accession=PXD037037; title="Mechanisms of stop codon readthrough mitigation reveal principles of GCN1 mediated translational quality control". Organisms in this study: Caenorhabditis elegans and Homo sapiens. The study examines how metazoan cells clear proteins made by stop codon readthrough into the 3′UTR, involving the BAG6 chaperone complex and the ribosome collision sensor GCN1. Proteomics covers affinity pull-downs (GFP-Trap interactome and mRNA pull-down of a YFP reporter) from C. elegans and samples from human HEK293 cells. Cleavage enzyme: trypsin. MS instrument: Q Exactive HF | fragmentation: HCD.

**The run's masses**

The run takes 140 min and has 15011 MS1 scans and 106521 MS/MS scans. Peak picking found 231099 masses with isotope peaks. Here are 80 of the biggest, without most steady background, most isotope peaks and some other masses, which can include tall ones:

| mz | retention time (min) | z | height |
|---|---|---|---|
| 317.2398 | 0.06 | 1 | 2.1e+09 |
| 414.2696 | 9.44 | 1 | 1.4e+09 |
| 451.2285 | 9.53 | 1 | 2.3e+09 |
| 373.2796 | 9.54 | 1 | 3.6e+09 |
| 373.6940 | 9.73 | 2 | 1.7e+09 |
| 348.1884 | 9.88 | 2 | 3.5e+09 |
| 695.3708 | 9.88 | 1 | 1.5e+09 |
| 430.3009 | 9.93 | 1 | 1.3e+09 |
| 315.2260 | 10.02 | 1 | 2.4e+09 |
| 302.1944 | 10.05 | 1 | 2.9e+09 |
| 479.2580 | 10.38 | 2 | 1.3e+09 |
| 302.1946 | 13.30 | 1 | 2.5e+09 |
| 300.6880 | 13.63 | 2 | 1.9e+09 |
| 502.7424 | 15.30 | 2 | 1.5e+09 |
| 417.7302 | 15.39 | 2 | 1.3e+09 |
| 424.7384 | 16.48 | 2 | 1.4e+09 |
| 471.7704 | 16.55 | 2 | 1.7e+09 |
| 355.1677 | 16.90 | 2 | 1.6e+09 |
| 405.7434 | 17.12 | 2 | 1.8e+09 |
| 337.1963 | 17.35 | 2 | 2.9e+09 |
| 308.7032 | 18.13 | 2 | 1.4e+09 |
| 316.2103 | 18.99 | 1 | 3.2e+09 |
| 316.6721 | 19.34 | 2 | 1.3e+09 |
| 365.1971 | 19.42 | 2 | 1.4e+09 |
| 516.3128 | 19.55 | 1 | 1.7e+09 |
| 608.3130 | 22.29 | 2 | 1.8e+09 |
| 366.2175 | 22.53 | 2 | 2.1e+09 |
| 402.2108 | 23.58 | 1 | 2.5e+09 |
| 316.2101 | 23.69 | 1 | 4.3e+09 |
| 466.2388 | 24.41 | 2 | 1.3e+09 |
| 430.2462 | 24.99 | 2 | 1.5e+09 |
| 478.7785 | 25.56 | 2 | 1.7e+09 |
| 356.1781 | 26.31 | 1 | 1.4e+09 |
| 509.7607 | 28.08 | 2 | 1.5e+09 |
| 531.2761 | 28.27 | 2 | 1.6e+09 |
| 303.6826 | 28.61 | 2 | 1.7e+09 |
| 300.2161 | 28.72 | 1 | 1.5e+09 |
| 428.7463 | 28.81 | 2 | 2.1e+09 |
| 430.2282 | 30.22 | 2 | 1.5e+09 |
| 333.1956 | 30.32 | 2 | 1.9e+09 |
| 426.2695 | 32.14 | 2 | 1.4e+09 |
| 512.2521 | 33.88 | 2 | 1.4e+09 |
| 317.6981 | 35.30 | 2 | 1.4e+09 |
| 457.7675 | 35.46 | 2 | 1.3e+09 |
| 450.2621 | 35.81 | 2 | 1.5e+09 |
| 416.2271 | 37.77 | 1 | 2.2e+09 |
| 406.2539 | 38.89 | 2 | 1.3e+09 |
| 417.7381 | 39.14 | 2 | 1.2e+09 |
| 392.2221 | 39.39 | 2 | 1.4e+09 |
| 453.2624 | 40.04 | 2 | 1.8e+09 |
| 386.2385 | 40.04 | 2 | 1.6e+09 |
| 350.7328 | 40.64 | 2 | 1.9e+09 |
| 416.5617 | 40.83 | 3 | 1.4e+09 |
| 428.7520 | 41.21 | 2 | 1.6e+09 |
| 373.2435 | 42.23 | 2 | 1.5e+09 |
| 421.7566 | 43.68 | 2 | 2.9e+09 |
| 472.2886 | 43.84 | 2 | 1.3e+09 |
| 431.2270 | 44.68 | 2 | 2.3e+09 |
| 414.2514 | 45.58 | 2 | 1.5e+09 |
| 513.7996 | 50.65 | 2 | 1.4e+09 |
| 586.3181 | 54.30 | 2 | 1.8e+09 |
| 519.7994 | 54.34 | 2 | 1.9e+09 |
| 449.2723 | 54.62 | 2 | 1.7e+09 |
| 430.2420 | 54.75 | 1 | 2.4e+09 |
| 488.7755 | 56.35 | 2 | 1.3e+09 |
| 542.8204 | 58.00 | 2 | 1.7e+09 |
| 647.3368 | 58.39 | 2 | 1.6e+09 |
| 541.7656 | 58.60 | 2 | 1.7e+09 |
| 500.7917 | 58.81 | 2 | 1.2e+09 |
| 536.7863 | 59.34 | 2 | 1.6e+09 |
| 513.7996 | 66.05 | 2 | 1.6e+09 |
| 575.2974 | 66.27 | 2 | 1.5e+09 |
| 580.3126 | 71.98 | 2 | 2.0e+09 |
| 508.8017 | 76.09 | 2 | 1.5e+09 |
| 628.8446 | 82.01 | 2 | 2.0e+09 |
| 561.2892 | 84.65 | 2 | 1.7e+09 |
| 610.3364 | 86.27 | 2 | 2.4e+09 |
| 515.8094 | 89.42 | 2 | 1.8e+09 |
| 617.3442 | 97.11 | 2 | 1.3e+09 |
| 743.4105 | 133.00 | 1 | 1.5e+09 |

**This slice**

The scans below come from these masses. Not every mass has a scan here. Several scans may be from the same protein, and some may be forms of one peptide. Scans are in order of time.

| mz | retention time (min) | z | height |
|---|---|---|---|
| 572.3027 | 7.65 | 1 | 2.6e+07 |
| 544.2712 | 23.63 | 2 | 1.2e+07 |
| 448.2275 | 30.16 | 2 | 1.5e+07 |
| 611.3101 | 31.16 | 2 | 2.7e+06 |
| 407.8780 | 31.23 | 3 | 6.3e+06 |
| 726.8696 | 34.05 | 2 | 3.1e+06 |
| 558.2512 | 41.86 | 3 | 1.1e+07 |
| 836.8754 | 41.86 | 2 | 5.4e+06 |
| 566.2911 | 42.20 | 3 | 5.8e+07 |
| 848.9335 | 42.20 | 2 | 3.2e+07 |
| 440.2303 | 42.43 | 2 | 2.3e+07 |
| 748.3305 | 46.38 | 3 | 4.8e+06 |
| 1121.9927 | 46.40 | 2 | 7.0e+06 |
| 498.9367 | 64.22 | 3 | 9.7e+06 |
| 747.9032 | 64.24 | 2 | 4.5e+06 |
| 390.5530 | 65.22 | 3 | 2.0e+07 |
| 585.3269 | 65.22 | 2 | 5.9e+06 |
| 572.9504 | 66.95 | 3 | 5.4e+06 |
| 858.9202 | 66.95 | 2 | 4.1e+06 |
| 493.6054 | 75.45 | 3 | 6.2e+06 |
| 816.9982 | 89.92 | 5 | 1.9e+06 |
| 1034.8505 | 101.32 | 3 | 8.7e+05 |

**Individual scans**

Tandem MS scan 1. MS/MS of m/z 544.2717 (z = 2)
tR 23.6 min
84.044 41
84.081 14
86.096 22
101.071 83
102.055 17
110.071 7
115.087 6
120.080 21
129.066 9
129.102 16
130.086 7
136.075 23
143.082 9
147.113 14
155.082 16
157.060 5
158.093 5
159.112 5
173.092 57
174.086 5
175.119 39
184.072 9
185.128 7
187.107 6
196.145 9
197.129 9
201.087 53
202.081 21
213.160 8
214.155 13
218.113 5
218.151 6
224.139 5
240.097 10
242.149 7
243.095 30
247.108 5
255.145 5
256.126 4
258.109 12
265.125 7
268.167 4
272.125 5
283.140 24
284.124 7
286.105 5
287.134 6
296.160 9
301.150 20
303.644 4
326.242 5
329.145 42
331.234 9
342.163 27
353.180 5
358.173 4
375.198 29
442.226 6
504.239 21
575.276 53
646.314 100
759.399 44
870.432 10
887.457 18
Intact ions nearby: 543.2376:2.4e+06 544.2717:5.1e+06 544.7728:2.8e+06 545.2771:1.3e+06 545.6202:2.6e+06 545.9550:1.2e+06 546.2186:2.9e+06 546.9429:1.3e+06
Match: AEQLAAEAER
Estimated probability: 99%
Peak assignments: 84.04 (imm. E-H2O) | 86.10 (imm. L/I) | 101.07 (imm. Q) | 102.06 (imm. E) | 115.09 (int. AA-CO) | 143.08 (int. AA) | 158.09 (y(1)-NH3) | 173.09 (a(2)) | 175.12 (y(1)) | 185.13 (int. LA) | 201.09 (b(2)) | 214.16 (int. QL-CO) | 240.10 (int. EQ-H2O) | 242.15 (int. QL) | 258.11 (int. EQ) | 272.13 (int. AAE) | 287.13 (y(2)-NH3) | 301.15 (a(3)) | 329.15 (b(3)) | 358.17 (y(3)-NH3) | 375.20 (y(3)) | 442.23 (b(4)) | 504.24 (y(4)) | 575.28 (y(5)) | 646.31 (y(6)) | 759.40 (y(7)) | 870.43 (y(8)-NH3) | 887.46 (y(8))

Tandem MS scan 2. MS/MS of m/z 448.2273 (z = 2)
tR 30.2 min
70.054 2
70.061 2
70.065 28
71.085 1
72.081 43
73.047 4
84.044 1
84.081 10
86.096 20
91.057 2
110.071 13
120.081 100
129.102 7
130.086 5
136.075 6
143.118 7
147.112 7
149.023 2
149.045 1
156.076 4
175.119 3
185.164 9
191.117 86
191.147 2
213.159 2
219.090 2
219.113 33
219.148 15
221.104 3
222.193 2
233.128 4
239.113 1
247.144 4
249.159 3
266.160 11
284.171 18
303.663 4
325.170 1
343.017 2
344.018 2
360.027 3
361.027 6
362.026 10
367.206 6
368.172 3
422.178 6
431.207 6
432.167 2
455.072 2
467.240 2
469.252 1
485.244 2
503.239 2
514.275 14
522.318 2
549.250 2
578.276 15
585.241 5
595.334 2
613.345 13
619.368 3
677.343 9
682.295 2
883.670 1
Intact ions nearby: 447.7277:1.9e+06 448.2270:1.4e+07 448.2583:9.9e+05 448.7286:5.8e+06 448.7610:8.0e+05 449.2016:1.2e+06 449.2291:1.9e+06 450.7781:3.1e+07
Match: AFVFM[Oxidation]HK
Estimated probability: 99%
Peak assignments: 72.08 (imm. V) | 84.08 (imm. K-NH3) | 110.07 (imm. H) | 120.08 (imm. F) | 129.10 (y(1)-H2O) | 130.09 (y(1)-NH3) | 147.11 (y(1)) | 191.12 (a(2)) | 219.11 (b(2)) | 219.15 (int. FV-CO) | 247.14 (int. FV) | 266.16 (y(2)-H2O) | 284.17 (y(2)) | 367.21 (y(3)-CH4SO) | 431.21 (y(3)) | 432.17 (int. FM[Oxidation]H) | 514.28 (y(4)-CH4SO) | 578.28 (y(4)) | 613.35 (y(5)-CH4SO) | 677.34 (y(5))

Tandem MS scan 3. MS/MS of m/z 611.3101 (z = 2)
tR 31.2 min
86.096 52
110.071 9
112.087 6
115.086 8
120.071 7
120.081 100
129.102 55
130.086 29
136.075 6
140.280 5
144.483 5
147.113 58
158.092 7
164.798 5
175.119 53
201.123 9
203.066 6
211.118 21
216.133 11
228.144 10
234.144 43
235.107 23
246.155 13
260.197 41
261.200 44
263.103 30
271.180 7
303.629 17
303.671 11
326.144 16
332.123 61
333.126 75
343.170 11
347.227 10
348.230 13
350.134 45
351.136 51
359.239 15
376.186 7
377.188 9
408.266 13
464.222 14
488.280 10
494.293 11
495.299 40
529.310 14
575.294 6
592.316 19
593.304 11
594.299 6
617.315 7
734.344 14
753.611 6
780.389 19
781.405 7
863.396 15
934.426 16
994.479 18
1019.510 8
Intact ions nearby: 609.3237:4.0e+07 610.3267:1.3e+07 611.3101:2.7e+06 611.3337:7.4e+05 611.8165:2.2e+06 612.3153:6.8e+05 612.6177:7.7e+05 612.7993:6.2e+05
Match: ARDVYEEAIR
Estimated probability: 90%
Peak assignments: 86.10 (imm. L/I) | 112.09 (imm. R-NH3) | 136.08 (imm. Y) | 158.09 (y(1)-NH3) | 175.12 (y(1)) | 211.12 (b(2)-NH3) | 228.14 (b(2)) | 271.18 (y(2)-NH3) | 326.14 (b(3)-NH3) | 343.17 (b(3)) | 359.24 (y(3)) | 488.28 (y(4)) | 617.32 (y(5)) | 734.34 (b(6)) | 780.39 (y(6)) | 863.40 (b(7)) | 934.43 (b(8)) | 994.48 (y(8))

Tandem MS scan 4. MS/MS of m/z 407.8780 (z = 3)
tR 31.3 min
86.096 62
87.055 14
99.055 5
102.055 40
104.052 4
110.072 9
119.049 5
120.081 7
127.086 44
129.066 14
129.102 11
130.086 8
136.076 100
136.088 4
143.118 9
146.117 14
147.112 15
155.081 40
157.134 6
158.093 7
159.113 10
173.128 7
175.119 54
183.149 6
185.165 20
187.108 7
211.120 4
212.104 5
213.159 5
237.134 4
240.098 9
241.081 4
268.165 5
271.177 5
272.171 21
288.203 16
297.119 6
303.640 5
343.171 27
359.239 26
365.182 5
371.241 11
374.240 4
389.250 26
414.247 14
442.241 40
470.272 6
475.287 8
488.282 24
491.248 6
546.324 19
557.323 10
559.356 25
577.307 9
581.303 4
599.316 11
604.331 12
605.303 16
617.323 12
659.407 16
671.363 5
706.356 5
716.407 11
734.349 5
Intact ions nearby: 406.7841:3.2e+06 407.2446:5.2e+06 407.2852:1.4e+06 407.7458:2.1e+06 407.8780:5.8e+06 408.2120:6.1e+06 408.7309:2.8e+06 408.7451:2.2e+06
Same neutral mass as scan 3, in a different charge state and at about the same time. The peaks in common include scan 3's b(3), b(6), y(1), y(3), y(4) and y(5).
Match: ARDVYEEAIR
Estimated probability: 99%
Peak assignments: 86.10 (imm. L/I) | 102.06 (imm. E) | 136.08 (imm. Y) | 158.09 (y(1)-NH3) | 175.12 (y(1)) | 211.12 (b(2)-NH3) | 271.18 (y(2)-NH3) | 288.20 (y(2)) | 343.17 (b(3)) | 359.24 (y(3)) | 414.25 (a(4)) | 442.24 (b(4)) | 470.27 (y(4)-H2O) | 488.28 (y(4)) | 577.31 (a(5)) | 599.32 (y(5)-H2O) | 605.30 (b(5)) | 617.32 (y(5)) | 706.36 (a(6)) | 734.35 (b(6))
Likely co-fragmented peptide: GPLATGGIK [z=2] - 147.11 (y(1)) | 155.08 (b(2)) | 268.17 (b(3)) | 374.24 (y(4)) | 475.29 (y(5)) | 546.32 (y(6)) | 659.41 (y(7))

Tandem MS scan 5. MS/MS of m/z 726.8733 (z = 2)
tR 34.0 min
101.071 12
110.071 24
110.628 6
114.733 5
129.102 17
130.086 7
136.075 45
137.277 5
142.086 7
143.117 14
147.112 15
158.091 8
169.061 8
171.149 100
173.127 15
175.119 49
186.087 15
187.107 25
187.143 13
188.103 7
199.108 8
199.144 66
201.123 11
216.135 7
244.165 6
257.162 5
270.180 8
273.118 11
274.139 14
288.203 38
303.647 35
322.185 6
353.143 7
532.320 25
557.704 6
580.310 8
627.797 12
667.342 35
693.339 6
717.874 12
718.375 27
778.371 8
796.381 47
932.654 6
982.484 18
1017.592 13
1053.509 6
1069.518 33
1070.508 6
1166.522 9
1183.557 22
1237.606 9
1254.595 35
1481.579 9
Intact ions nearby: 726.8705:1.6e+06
Match: VVANSK[Carboxymethyl]ESYELR
Estimated probability: 75%
Peak assignments: 136.08 (imm. Y) | 158.09 (y(1)-NH3) | 171.15 (a(2)) | 175.12 (y(1)) | 186.09 (int. AN) | 199.14 (b(2)) | 270.18 (b(3)) | 273.12 (int. ANS) | 274.14 (int. SK[Carboxymethyl]) | 288.20 (y(2)) | 580.31 (y(4)) | 627.80 (y(10)^2) | 667.34 (y(5)) | 778.37 (y(6)-H2O) | 796.38 (y(6)) | 982.48 (y(7)) | 1069.52 (y(8)) | 1166.52 (y(9)-NH3) | 1183.56 (y(9)) | 1254.60 (y(10))

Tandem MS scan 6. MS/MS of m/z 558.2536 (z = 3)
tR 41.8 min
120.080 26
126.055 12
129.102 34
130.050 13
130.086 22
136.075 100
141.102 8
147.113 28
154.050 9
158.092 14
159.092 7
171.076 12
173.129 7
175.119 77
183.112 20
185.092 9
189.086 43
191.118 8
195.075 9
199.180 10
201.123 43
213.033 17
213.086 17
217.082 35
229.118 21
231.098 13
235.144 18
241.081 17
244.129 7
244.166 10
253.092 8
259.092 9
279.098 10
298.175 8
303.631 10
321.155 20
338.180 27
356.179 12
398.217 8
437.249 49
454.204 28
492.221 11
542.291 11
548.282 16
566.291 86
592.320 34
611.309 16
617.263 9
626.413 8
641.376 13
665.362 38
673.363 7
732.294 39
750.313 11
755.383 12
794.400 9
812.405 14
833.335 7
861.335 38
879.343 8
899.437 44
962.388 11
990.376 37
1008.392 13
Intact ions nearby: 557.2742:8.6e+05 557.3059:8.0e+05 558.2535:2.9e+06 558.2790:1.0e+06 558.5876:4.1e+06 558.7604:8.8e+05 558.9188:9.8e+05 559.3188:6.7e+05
Match: EEGRYDEEVEVYR
Estimated probability: 99%
Peak assignments: 136.08 (imm. Y) | 158.09 (y(1)-NH3) | 175.12 (y(1)) | 201.12 (int. EV-CO) | 229.12 (int. EV) | 231.10 (a(2)) | 241.08 (b(2)-H2O) | 259.09 (b(2)) | 279.10 (int. YD) | 321.16 (y(2)-NH3) | 338.18 (y(2)) | 437.25 (y(3)) | 454.20 (b(4)-H2O) | 492.22 (int. GRYD) | 548.28 (y(4)-H2O) | 566.29 (y(4)) | 617.26 (b(5)-H2O) | 665.36 (y(5)) | 732.29 (b(6)-H2O) | 750.31 (b(6)) | 794.40 (y(6)) | 861.34 (b(7)-H2O) | 879.34 (b(7)) | 990.38 (b(8)-H2O) | 1008.39 (b(8))

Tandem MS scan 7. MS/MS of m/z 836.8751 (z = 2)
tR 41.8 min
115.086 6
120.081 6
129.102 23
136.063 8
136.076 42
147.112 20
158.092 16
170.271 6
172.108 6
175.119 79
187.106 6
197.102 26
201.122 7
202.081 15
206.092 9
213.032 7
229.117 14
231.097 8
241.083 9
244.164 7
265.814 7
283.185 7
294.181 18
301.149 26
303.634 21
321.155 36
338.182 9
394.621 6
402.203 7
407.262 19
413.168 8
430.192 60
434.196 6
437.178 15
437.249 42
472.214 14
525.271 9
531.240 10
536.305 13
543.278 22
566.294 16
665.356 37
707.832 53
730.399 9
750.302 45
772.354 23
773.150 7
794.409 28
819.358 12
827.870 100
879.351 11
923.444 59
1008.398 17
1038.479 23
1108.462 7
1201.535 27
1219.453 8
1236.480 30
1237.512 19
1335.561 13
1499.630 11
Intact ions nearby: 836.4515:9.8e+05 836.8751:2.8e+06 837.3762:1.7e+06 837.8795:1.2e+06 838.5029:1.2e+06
The same neutral mass as scan 6, at another charge and at about the same time. The peaks in common include scan 6's b(7), b(8), y(1), y(2), y(3), y(4), y(5) and y(6).
Match: EEGRYDEEVEVYR
Estimated probability: 99%
Peak assignments: 136.08 (imm. Y) | 158.09 (y(1)-NH3) | 175.12 (y(1)) | 201.12 (int. EV-CO) | 229.12 (int. EV) | 231.10 (a(2)) | 241.08 (b(2)-H2O) | 321.16 (y(2)-NH3) | 338.18 (y(2)) | 437.25 (y(3)) | 472.21 (b(4)) | 566.29 (y(4)) | 665.36 (y(5)) | 707.83 (y(11)^2) | 750.30 (b(6)) | 772.35 (y(12)^2) | 794.41 (y(6)) | 827.87 (prec-H2O^2) | 879.35 (b(7)) | 923.44 (y(7)) | 1008.40 (b(8)) | 1038.48 (y(8)) | 1201.54 (y(9)) | 1219.45 (b(10)-NH3) | 1236.48 (b(10)) | 1335.56 (b(11))

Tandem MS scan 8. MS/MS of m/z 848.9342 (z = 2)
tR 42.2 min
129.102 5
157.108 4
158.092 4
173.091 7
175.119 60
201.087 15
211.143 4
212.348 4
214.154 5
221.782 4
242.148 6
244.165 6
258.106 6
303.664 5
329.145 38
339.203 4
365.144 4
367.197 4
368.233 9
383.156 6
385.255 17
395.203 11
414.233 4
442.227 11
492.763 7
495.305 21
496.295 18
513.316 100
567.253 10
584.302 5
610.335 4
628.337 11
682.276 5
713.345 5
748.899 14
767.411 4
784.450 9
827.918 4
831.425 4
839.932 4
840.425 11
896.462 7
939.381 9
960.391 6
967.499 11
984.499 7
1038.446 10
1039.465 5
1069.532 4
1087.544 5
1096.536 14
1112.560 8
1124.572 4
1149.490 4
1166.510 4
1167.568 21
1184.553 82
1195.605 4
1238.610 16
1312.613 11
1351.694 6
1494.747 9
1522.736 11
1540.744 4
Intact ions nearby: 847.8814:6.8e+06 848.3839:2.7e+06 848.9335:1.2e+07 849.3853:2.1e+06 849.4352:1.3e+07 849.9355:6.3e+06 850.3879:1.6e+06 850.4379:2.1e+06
Relative to scan 1, this peptide measures about 609.33 Da heavier. Recurring here: scan 1's b(2), b(3), b(4) and y(1).
Match: AEQLAAEAERDQPLR
Estimated probability: 99%
Peak assignments: 157.11 (y(1)-H2O) | 158.09 (y(1)-NH3) | 173.09 (a(2)) | 175.12 (y(1)) | 201.09 (b(2)) | 211.14 (int. PL) | 214.15 (int. QL-CO) | 242.15 (int. QL) | 258.11 (int. EQ) | 329.15 (b(3)) | 339.20 (int. QPL) | 368.23 (y(3)-NH3) | 385.26 (y(3)) | 414.23 (a(4)) | 442.23 (b(4)) | 492.76 (y(8)^2) | 495.31 (y(4)-H2O) | 513.32 (y(4)) | 584.30 (b(6)) | 610.34 (y(5)-H2O) | 628.34 (y(5)) | 713.35 (b(7)) | 748.90 (y(13)^2) | 767.41 (y(6)-NH3) | 784.45 (y(6)) | 839.93 (prec-H2O^2) | 840.43 (prec-NH3^2) | 896.46 (y(7)-NH3) | 967.50 (y(8)-NH3) | 1069.53 (b(10)) | 1096.54 (y(9)-NH3) | 1167.57 (y(10)-NH3) | 1184.55 (b(11)) | 1238.61 (y(11)-NH3) | 1312.61 (b(12)) | 1351.69 (y(12)-NH3) | 1494.75 (a(14)) | 1522.74 (b(14))

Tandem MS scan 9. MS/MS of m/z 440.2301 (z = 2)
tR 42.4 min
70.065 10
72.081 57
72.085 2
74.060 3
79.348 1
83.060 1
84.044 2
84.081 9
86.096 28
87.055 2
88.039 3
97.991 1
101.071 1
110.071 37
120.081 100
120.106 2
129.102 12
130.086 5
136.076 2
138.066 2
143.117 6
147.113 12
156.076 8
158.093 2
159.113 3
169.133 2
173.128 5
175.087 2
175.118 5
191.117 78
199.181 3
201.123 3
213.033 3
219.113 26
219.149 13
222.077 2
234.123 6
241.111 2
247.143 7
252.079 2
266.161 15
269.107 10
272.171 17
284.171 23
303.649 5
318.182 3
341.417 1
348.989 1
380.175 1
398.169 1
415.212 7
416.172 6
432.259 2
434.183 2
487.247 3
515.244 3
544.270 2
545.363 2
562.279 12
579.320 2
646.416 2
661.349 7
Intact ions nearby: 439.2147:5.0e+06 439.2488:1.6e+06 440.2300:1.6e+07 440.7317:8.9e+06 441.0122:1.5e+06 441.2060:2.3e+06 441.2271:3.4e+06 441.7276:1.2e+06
Relative to scan 2, the neutral mass is about 15.99 Da lighter. Shared peaks include scan 2's b(2), y(1) and y(2). Shifted by that mass: scan 2's y(3) to 415.21, y(4) to 562.28, y(5) to 661.35.
Match: AFVFMHK
Estimated probability: 99%
Peak assignments: 72.08 (imm. V) | 84.08 (imm. K-NH3) | 110.07 (imm. H) | 120.08 (imm. F) | 129.10 (y(1)-H2O) | 130.09 (y(1)-NH3) | 147.11 (y(1)) | 191.12 (a(2)) | 219.11 (b(2)) | 219.15 (int. FV-CO) | 241.11 (int. MH-CO) | 247.14 (int. FV) | 266.16 (y(2)-H2O) | 269.11 (int. MH) | 284.17 (y(2)) | 318.18 (b(3)) | 415.21 (y(3)) | 416.17 (int. FMH) | 515.24 (int. VFMH) | 544.27 (y(4)-H2O) | 562.28 (y(4)) | 661.35 (y(5))

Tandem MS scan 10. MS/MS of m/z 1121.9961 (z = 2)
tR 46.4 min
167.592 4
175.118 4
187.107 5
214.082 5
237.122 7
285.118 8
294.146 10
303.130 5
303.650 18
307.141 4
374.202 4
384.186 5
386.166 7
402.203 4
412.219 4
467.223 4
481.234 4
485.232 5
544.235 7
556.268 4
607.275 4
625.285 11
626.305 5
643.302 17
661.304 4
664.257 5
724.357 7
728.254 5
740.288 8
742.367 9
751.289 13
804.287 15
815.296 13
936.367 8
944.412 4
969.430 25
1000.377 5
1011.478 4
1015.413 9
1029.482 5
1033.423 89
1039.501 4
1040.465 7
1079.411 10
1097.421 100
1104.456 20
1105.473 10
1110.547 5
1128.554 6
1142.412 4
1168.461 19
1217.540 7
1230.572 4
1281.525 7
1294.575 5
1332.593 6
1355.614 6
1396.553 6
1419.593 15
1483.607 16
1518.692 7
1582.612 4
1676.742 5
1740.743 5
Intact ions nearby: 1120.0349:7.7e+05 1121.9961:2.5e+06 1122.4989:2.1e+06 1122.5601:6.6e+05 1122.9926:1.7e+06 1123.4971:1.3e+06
Match: VSGSATGTVSDLAPGQSGM[Oxidation]DDM[Oxidation]K
Estimated probability: 99%
Peak assignments: 187.11 (b(2)) | 294.15 (y(2)) | 303.13 (int. SGSA) | 374.20 (a(5)) | 384.19 (b(5)-H2O) | 402.20 (b(5)) | 485.23 (b(6)-H2O) | 643.30 (b(8)-H2O) | 661.30 (b(8)) | 664.26 (y(6)-CH4SO) | 728.25 (y(6)) | 742.37 (b(9)-H2O) | 751.29 (y(7)-CH4SO) | 815.30 (y(7)) | 936.37 (y(9)-CH4SO) | 1000.38 (y(9)) | 1033.42 (y(10)-CH4SO) | 1079.41 (y(10)-H2O) | 1097.42 (y(10)) | 1104.46 (y(11)-CH4SO) | 1128.55 (b(13)-H2O) | 1168.46 (y(11)) | 1217.54 (y(12)-CH4SO) | 1281.53 (y(12)) | 1396.55 (y(13)) | 1483.61 (y(14)) | 1676.74 (y(17)-CH4SO) | 1740.74 (y(17))

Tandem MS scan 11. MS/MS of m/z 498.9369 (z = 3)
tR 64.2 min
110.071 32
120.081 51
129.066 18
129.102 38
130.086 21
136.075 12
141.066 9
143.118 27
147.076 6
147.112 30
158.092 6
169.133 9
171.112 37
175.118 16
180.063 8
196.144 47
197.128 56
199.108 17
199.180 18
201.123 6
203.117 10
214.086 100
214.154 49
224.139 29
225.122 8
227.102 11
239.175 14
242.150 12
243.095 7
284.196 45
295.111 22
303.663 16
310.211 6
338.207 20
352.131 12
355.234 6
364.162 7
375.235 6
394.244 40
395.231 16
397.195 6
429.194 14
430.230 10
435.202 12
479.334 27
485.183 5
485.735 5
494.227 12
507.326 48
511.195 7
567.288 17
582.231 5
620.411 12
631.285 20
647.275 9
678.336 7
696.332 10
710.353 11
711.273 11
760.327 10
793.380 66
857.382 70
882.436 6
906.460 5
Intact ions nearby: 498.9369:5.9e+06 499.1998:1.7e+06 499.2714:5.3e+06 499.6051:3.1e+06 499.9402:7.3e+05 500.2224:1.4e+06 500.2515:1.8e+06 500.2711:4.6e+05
Match: QLLGLLPEHM[Oxidation]AEK
Estimated probability: 99%
Peak assignments: 110.07 (imm. H) | 129.10 (y(1)-H2O) | 130.09 (y(1)-NH3) | 147.11 (y(1)) | 214.15 (a(2)) | 224.14 (b(2)-H2O) | 225.12 (b(2)-NH3) | 242.15 (b(2)) | 284.20 (int. LLG) | 338.21 (b(3)-NH3) | 355.23 (b(3)) | 364.16 (int. PEH) | 394.24 (b(4)-H2O) | 395.23 (b(4)-NH3) | 397.20 (y(7)-CH4SO^2) | 429.19 (y(7)^2) | 430.23 (y(4)-CH4SO) | 485.18 (int. EHM[Oxidation]A) | 485.74 (y(8)^2) | 494.23 (y(4)) | 507.33 (b(5)-H2O) | 511.20 (int. PEHM[Oxidation]) | 567.29 (y(5)-CH4SO) | 582.23 (int. PEHM[Oxidation]A) | 620.41 (b(6)-H2O) | 631.29 (y(5)) | 696.33 (y(6)-CH4SO) | 711.27 (int. PEHM[Oxidation]AE) | 760.33 (y(6)) | 793.38 (y(7)-CH4SO) | 857.38 (y(7)) | 906.46 (y(8)-CH4SO)

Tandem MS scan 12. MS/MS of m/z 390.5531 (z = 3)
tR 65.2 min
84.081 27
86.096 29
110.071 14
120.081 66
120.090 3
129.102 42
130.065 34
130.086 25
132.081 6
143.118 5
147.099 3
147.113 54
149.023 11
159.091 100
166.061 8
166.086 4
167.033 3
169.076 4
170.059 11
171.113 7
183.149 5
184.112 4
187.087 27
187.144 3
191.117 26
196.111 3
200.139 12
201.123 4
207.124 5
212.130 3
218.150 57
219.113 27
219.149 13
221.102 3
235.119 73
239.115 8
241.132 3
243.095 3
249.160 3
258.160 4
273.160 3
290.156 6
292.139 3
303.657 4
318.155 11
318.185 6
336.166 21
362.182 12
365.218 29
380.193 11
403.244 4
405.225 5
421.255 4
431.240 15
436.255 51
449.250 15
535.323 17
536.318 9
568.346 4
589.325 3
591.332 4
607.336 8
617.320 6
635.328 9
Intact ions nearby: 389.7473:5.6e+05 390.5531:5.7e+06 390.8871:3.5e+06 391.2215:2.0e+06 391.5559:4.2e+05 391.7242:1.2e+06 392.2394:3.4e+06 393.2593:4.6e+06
Match: PHTLWVAFAK
Estimated probability: 99%
Peak assignments: 84.08 (imm. K-NH3) | 86.10 (imm. L/I) | 110.07 (imm. H) | 120.08 (imm. F) | 129.10 (y(1)-H2O) | 130.09 (y(1)-NH3) | 143.12 (int. VA-CO) | 147.11 (y(1)) | 159.09 (imm. W) | 171.11 (int. VA) | 191.12 (int. AF-CO) | 200.14 (y(2)-H2O) | 201.12 (y(2)-NH3) | 207.12 (a(2)) | 218.15 (y(2)) | 219.11 (int. AF) | 221.10 (int. HT-H2O) | 235.12 (b(2)) | 239.12 (int. HT) | 318.16 (b(3)-H2O) | 336.17 (b(3)) | 365.22 (y(3)) | 421.26 (a(4)) | 431.24 (b(4)-H2O) | 436.26 (y(4)) | 449.25 (b(4)) | 535.32 (y(5)) | 607.34 (a(5)) | 617.32 (b(5)-H2O) | 635.33 (b(5))

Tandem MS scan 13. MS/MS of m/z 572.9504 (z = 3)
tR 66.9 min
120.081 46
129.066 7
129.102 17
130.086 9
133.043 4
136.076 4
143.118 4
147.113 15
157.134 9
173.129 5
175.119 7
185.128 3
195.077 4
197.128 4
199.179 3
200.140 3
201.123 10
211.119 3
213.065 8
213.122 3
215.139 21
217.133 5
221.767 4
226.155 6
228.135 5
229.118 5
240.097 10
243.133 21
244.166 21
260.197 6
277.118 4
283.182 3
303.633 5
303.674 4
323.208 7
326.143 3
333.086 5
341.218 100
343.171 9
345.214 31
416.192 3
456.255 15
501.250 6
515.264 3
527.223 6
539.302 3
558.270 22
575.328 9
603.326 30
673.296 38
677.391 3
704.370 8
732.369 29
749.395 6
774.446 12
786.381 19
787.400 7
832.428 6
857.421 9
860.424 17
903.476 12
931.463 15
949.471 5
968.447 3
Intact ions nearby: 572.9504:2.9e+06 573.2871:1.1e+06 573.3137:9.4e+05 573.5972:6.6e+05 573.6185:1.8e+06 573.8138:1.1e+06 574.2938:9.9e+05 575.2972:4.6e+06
Match: ARDLFEQALDGC[Carbamidomethyl]PPK
Estimated probability: 99%
Peak assignments: 120.08 (imm. F) | 129.10 (y(1)-H2O) | 130.09 (y(1)-NH3) | 133.04 (imm. C(cam)) | 147.11 (y(1)) | 157.13 (int. AL-CO) | 185.13 (int. AL) | 201.12 (int. DL-CO) | 211.12 (b(2)-NH3) | 226.16 (y(2)-H2O) | 229.12 (int. DL) | 244.17 (y(2)) | 277.12 (int. FE) | 323.21 (y(3)-H2O) | 326.14 (b(3)-NH3) | 333.09 (int. DGC[Carbamidomethyl]) | 341.22 (y(3)) | 343.17 (b(3)) | 456.26 (b(4)) | 501.25 (y(4)) | 558.27 (y(5)) | 575.33 (a(5)) | 603.33 (b(5)) | 673.30 (y(6)) | 704.37 (a(6)) | 732.37 (b(6)) | 786.38 (y(7)) | 832.43 (a(7)) | 857.42 (y(8)) | 860.42 (b(7)) | 931.46 (b(8)) | 968.45 (y(9)-NH3)

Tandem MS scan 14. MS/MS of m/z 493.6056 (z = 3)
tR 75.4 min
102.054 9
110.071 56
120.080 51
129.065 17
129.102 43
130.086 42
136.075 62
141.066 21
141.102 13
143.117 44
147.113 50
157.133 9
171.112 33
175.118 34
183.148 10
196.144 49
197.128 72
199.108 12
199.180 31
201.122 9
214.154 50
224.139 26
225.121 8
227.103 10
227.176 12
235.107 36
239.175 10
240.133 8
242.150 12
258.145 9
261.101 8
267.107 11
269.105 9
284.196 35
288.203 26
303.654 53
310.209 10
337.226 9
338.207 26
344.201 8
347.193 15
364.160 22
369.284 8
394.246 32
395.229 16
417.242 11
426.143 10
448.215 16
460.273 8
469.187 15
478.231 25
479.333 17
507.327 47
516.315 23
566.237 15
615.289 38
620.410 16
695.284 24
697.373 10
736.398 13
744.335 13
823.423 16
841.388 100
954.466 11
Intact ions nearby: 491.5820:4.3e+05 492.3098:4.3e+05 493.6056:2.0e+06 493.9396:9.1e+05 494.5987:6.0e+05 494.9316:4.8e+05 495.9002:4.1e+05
Compared with scan 11, this peptide measures about 15.99 Da lighter. The peaks in common include that scan's b(2) and y(1). Shifted by that mass: that scan's y(4) to 478.23, y(5) to 615.29, y(6) to 744.34, y(7) to 841.39.
Match: QLLGLLPEHMAEK
Estimated probability: 99%
Peak assignments: 102.05 (imm. E) | 110.07 (imm. H) | 129.10 (y(1)-H2O) | 130.09 (y(1)-NH3) | 147.11 (y(1)) | 214.15 (a(2)) | 224.14 (b(2)-H2O) | 225.12 (b(2)-NH3) | 242.15 (b(2)) | 258.15 (y(2)-H2O) | 284.20 (int. LLG) | 337.23 (b(3)-H2O) | 338.21 (b(3)-NH3) | 347.19 (y(3)) | 364.16 (y(6)-NH3^2) | 394.25 (b(4)-H2O) | 395.23 (b(4)-NH3) | 469.19 (int. EHMA) | 478.23 (y(4)) | 507.33 (b(5)-H2O) | 566.24 (int. PEHMA) | 615.29 (y(5)) | 620.41 (b(6)-H2O) | 695.28 (int. PEHMAE) | 744.34 (y(6)) | 841.39 (y(7)) | 954.47 (y(8))

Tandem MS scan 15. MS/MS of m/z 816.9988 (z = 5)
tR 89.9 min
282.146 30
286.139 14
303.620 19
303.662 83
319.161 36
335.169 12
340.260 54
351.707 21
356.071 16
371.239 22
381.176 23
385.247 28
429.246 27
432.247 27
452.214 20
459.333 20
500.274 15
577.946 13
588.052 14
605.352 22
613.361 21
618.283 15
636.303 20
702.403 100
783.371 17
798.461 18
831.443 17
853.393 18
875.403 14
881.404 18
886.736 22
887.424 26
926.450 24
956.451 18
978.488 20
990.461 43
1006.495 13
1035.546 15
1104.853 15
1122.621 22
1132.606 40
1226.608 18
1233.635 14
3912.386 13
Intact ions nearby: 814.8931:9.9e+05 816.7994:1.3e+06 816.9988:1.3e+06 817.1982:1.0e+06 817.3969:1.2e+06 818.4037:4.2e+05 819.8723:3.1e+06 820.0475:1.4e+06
Match: LLLFPSPPGEAPTTPSSSDEHSPHNGSLFTM[Oxidation]EPPHVPR picked at isotope +2
Estimated probability: 50%
Not ruled out: LLLFPSPPGEAPTTPSSSDEHSPHN[Deamidated]GSLFTM[Oxidation]EPPHVPR picked at isotope +1 (prob. 10%)
A deamidated peptide is hard to tell from a heavier isotope of the unmodified one.
Peak assignments (best match): 282.15 (int. PSP) | 286.14 (int. TPS) | 340.26 (b(3)) | 351.71 (y(6)^2) | 371.24 (y(3)) | 381.18 (int. PPGE) | 452.21 (int. PPGEA) | 605.35 (y(5)) | 702.40 (y(6)) | 831.44 (y(7)) | 886.74 (y(24)^3) | 978.49 (y(8)) | 1122.62 (b(11)) | 1226.61 (y(10))

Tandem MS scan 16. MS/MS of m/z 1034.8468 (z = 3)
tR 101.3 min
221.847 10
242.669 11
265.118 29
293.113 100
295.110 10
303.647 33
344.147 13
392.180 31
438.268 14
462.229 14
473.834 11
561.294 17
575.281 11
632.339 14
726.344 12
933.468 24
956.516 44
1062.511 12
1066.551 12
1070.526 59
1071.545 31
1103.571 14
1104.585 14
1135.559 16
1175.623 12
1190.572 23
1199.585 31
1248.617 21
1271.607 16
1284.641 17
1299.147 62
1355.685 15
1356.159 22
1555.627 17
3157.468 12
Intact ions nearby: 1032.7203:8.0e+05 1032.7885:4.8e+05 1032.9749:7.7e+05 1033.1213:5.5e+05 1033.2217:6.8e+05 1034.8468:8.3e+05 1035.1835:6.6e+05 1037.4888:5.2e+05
Match: YEVLTVQEPPRIEDAEEFPNLAVASER picked at isotope +1
Estimated probability: 90%
Peak assignments: 265.12 (a(2)) | 293.11 (b(2)) | 392.18 (b(3)) | 462.23 (y(4)) | 561.29 (y(5)) | 632.34 (y(6)) | 956.52 (y(9)) | 1070.53 (y(19)^2) | 1103.57 (y(10)) | 1190.57 (y(21)-NH3^2) | 1248.62 (y(22)^2) | 1299.15 (y(23)^2) | 1355.69 (y(24)^2) | 1356.16 (b(24)^2)

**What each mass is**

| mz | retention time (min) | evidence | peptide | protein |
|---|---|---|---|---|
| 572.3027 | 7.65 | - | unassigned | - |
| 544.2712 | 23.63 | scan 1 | AEQLAAEAER | XAB2 |
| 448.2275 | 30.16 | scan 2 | AFVFM[Oxidation]HK | XAB2 |
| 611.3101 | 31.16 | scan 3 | ARDVYEEAIR | XAB2 |
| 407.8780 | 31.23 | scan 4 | ARDVYEEAIR | XAB2 |
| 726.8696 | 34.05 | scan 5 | VVANSK[Carboxymethyl]ESYELR (uncertain) | RPL22, if the peptide is right |
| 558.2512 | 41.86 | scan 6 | EEGRYDEEVEVYR | TMEM201 |
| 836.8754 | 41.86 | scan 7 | EEGRYDEEVEVYR | TMEM201 |
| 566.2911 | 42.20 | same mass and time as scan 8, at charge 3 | AEQLAAEAERDQPLR | XAB2 |
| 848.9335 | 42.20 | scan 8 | AEQLAAEAERDQPLR | XAB2 |
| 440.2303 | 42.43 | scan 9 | AFVFMHK | XAB2 |
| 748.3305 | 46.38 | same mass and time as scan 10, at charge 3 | VSGSATGTVSDLAPGQSGM[Oxidation]DDM[Oxidation]K | XAB2 |
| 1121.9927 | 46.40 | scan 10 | VSGSATGTVSDLAPGQSGM[Oxidation]DDM[Oxidation]K | XAB2 |
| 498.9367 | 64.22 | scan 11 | QLLGLLPEHM[Oxidation]AEK | TMEM201 |
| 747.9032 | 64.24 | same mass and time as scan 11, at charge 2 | QLLGLLPEHM[Oxidation]AEK | TMEM201 |
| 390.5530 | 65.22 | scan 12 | PHTLWVAFAK | XAB2 |
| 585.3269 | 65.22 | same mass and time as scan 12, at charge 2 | PHTLWVAFAK | XAB2 |
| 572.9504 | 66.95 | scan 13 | ARDLFEQALDGC[Carbamidomethyl]PPK | XAB2 |
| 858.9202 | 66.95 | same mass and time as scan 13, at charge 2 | ARDLFEQALDGC[Carbamidomethyl]PPK | XAB2 |
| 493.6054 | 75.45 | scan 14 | QLLGLLPEHMAEK | TMEM201 |
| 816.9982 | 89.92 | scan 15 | LLLFPSPPGEAPTTPSSSDEHSPHNGSLFTM[Oxidation]EPPHVPR picked at isotope +2 (uncertain) | TMEM201, if the peptide is right |
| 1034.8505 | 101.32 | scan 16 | YEVLTVQEPPRIEDAEEFPNLAVASER picked at isotope +1 | SECISBP2 |

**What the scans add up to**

- Scans 1, 2, 3, 4, 8, 9, 10, 12 and 13: 7 peptides of Pre-mRNA-splicing factor SYF1 (XAB2, Q9HCS7, Homo sapiens). These scans cover residues 102-108, 275-284, 394-403, 576-590, 748-770 and 776-790 of its 855 residues.
- Scans 6, 7, 11 and 14: 2 peptides of Transmembrane protein 201 (TMEM201, Q5SNT2, Homo sapiens). These scans cover residues 142-154 and 273-285 of its 666 residues. Scan 15 may belong here too.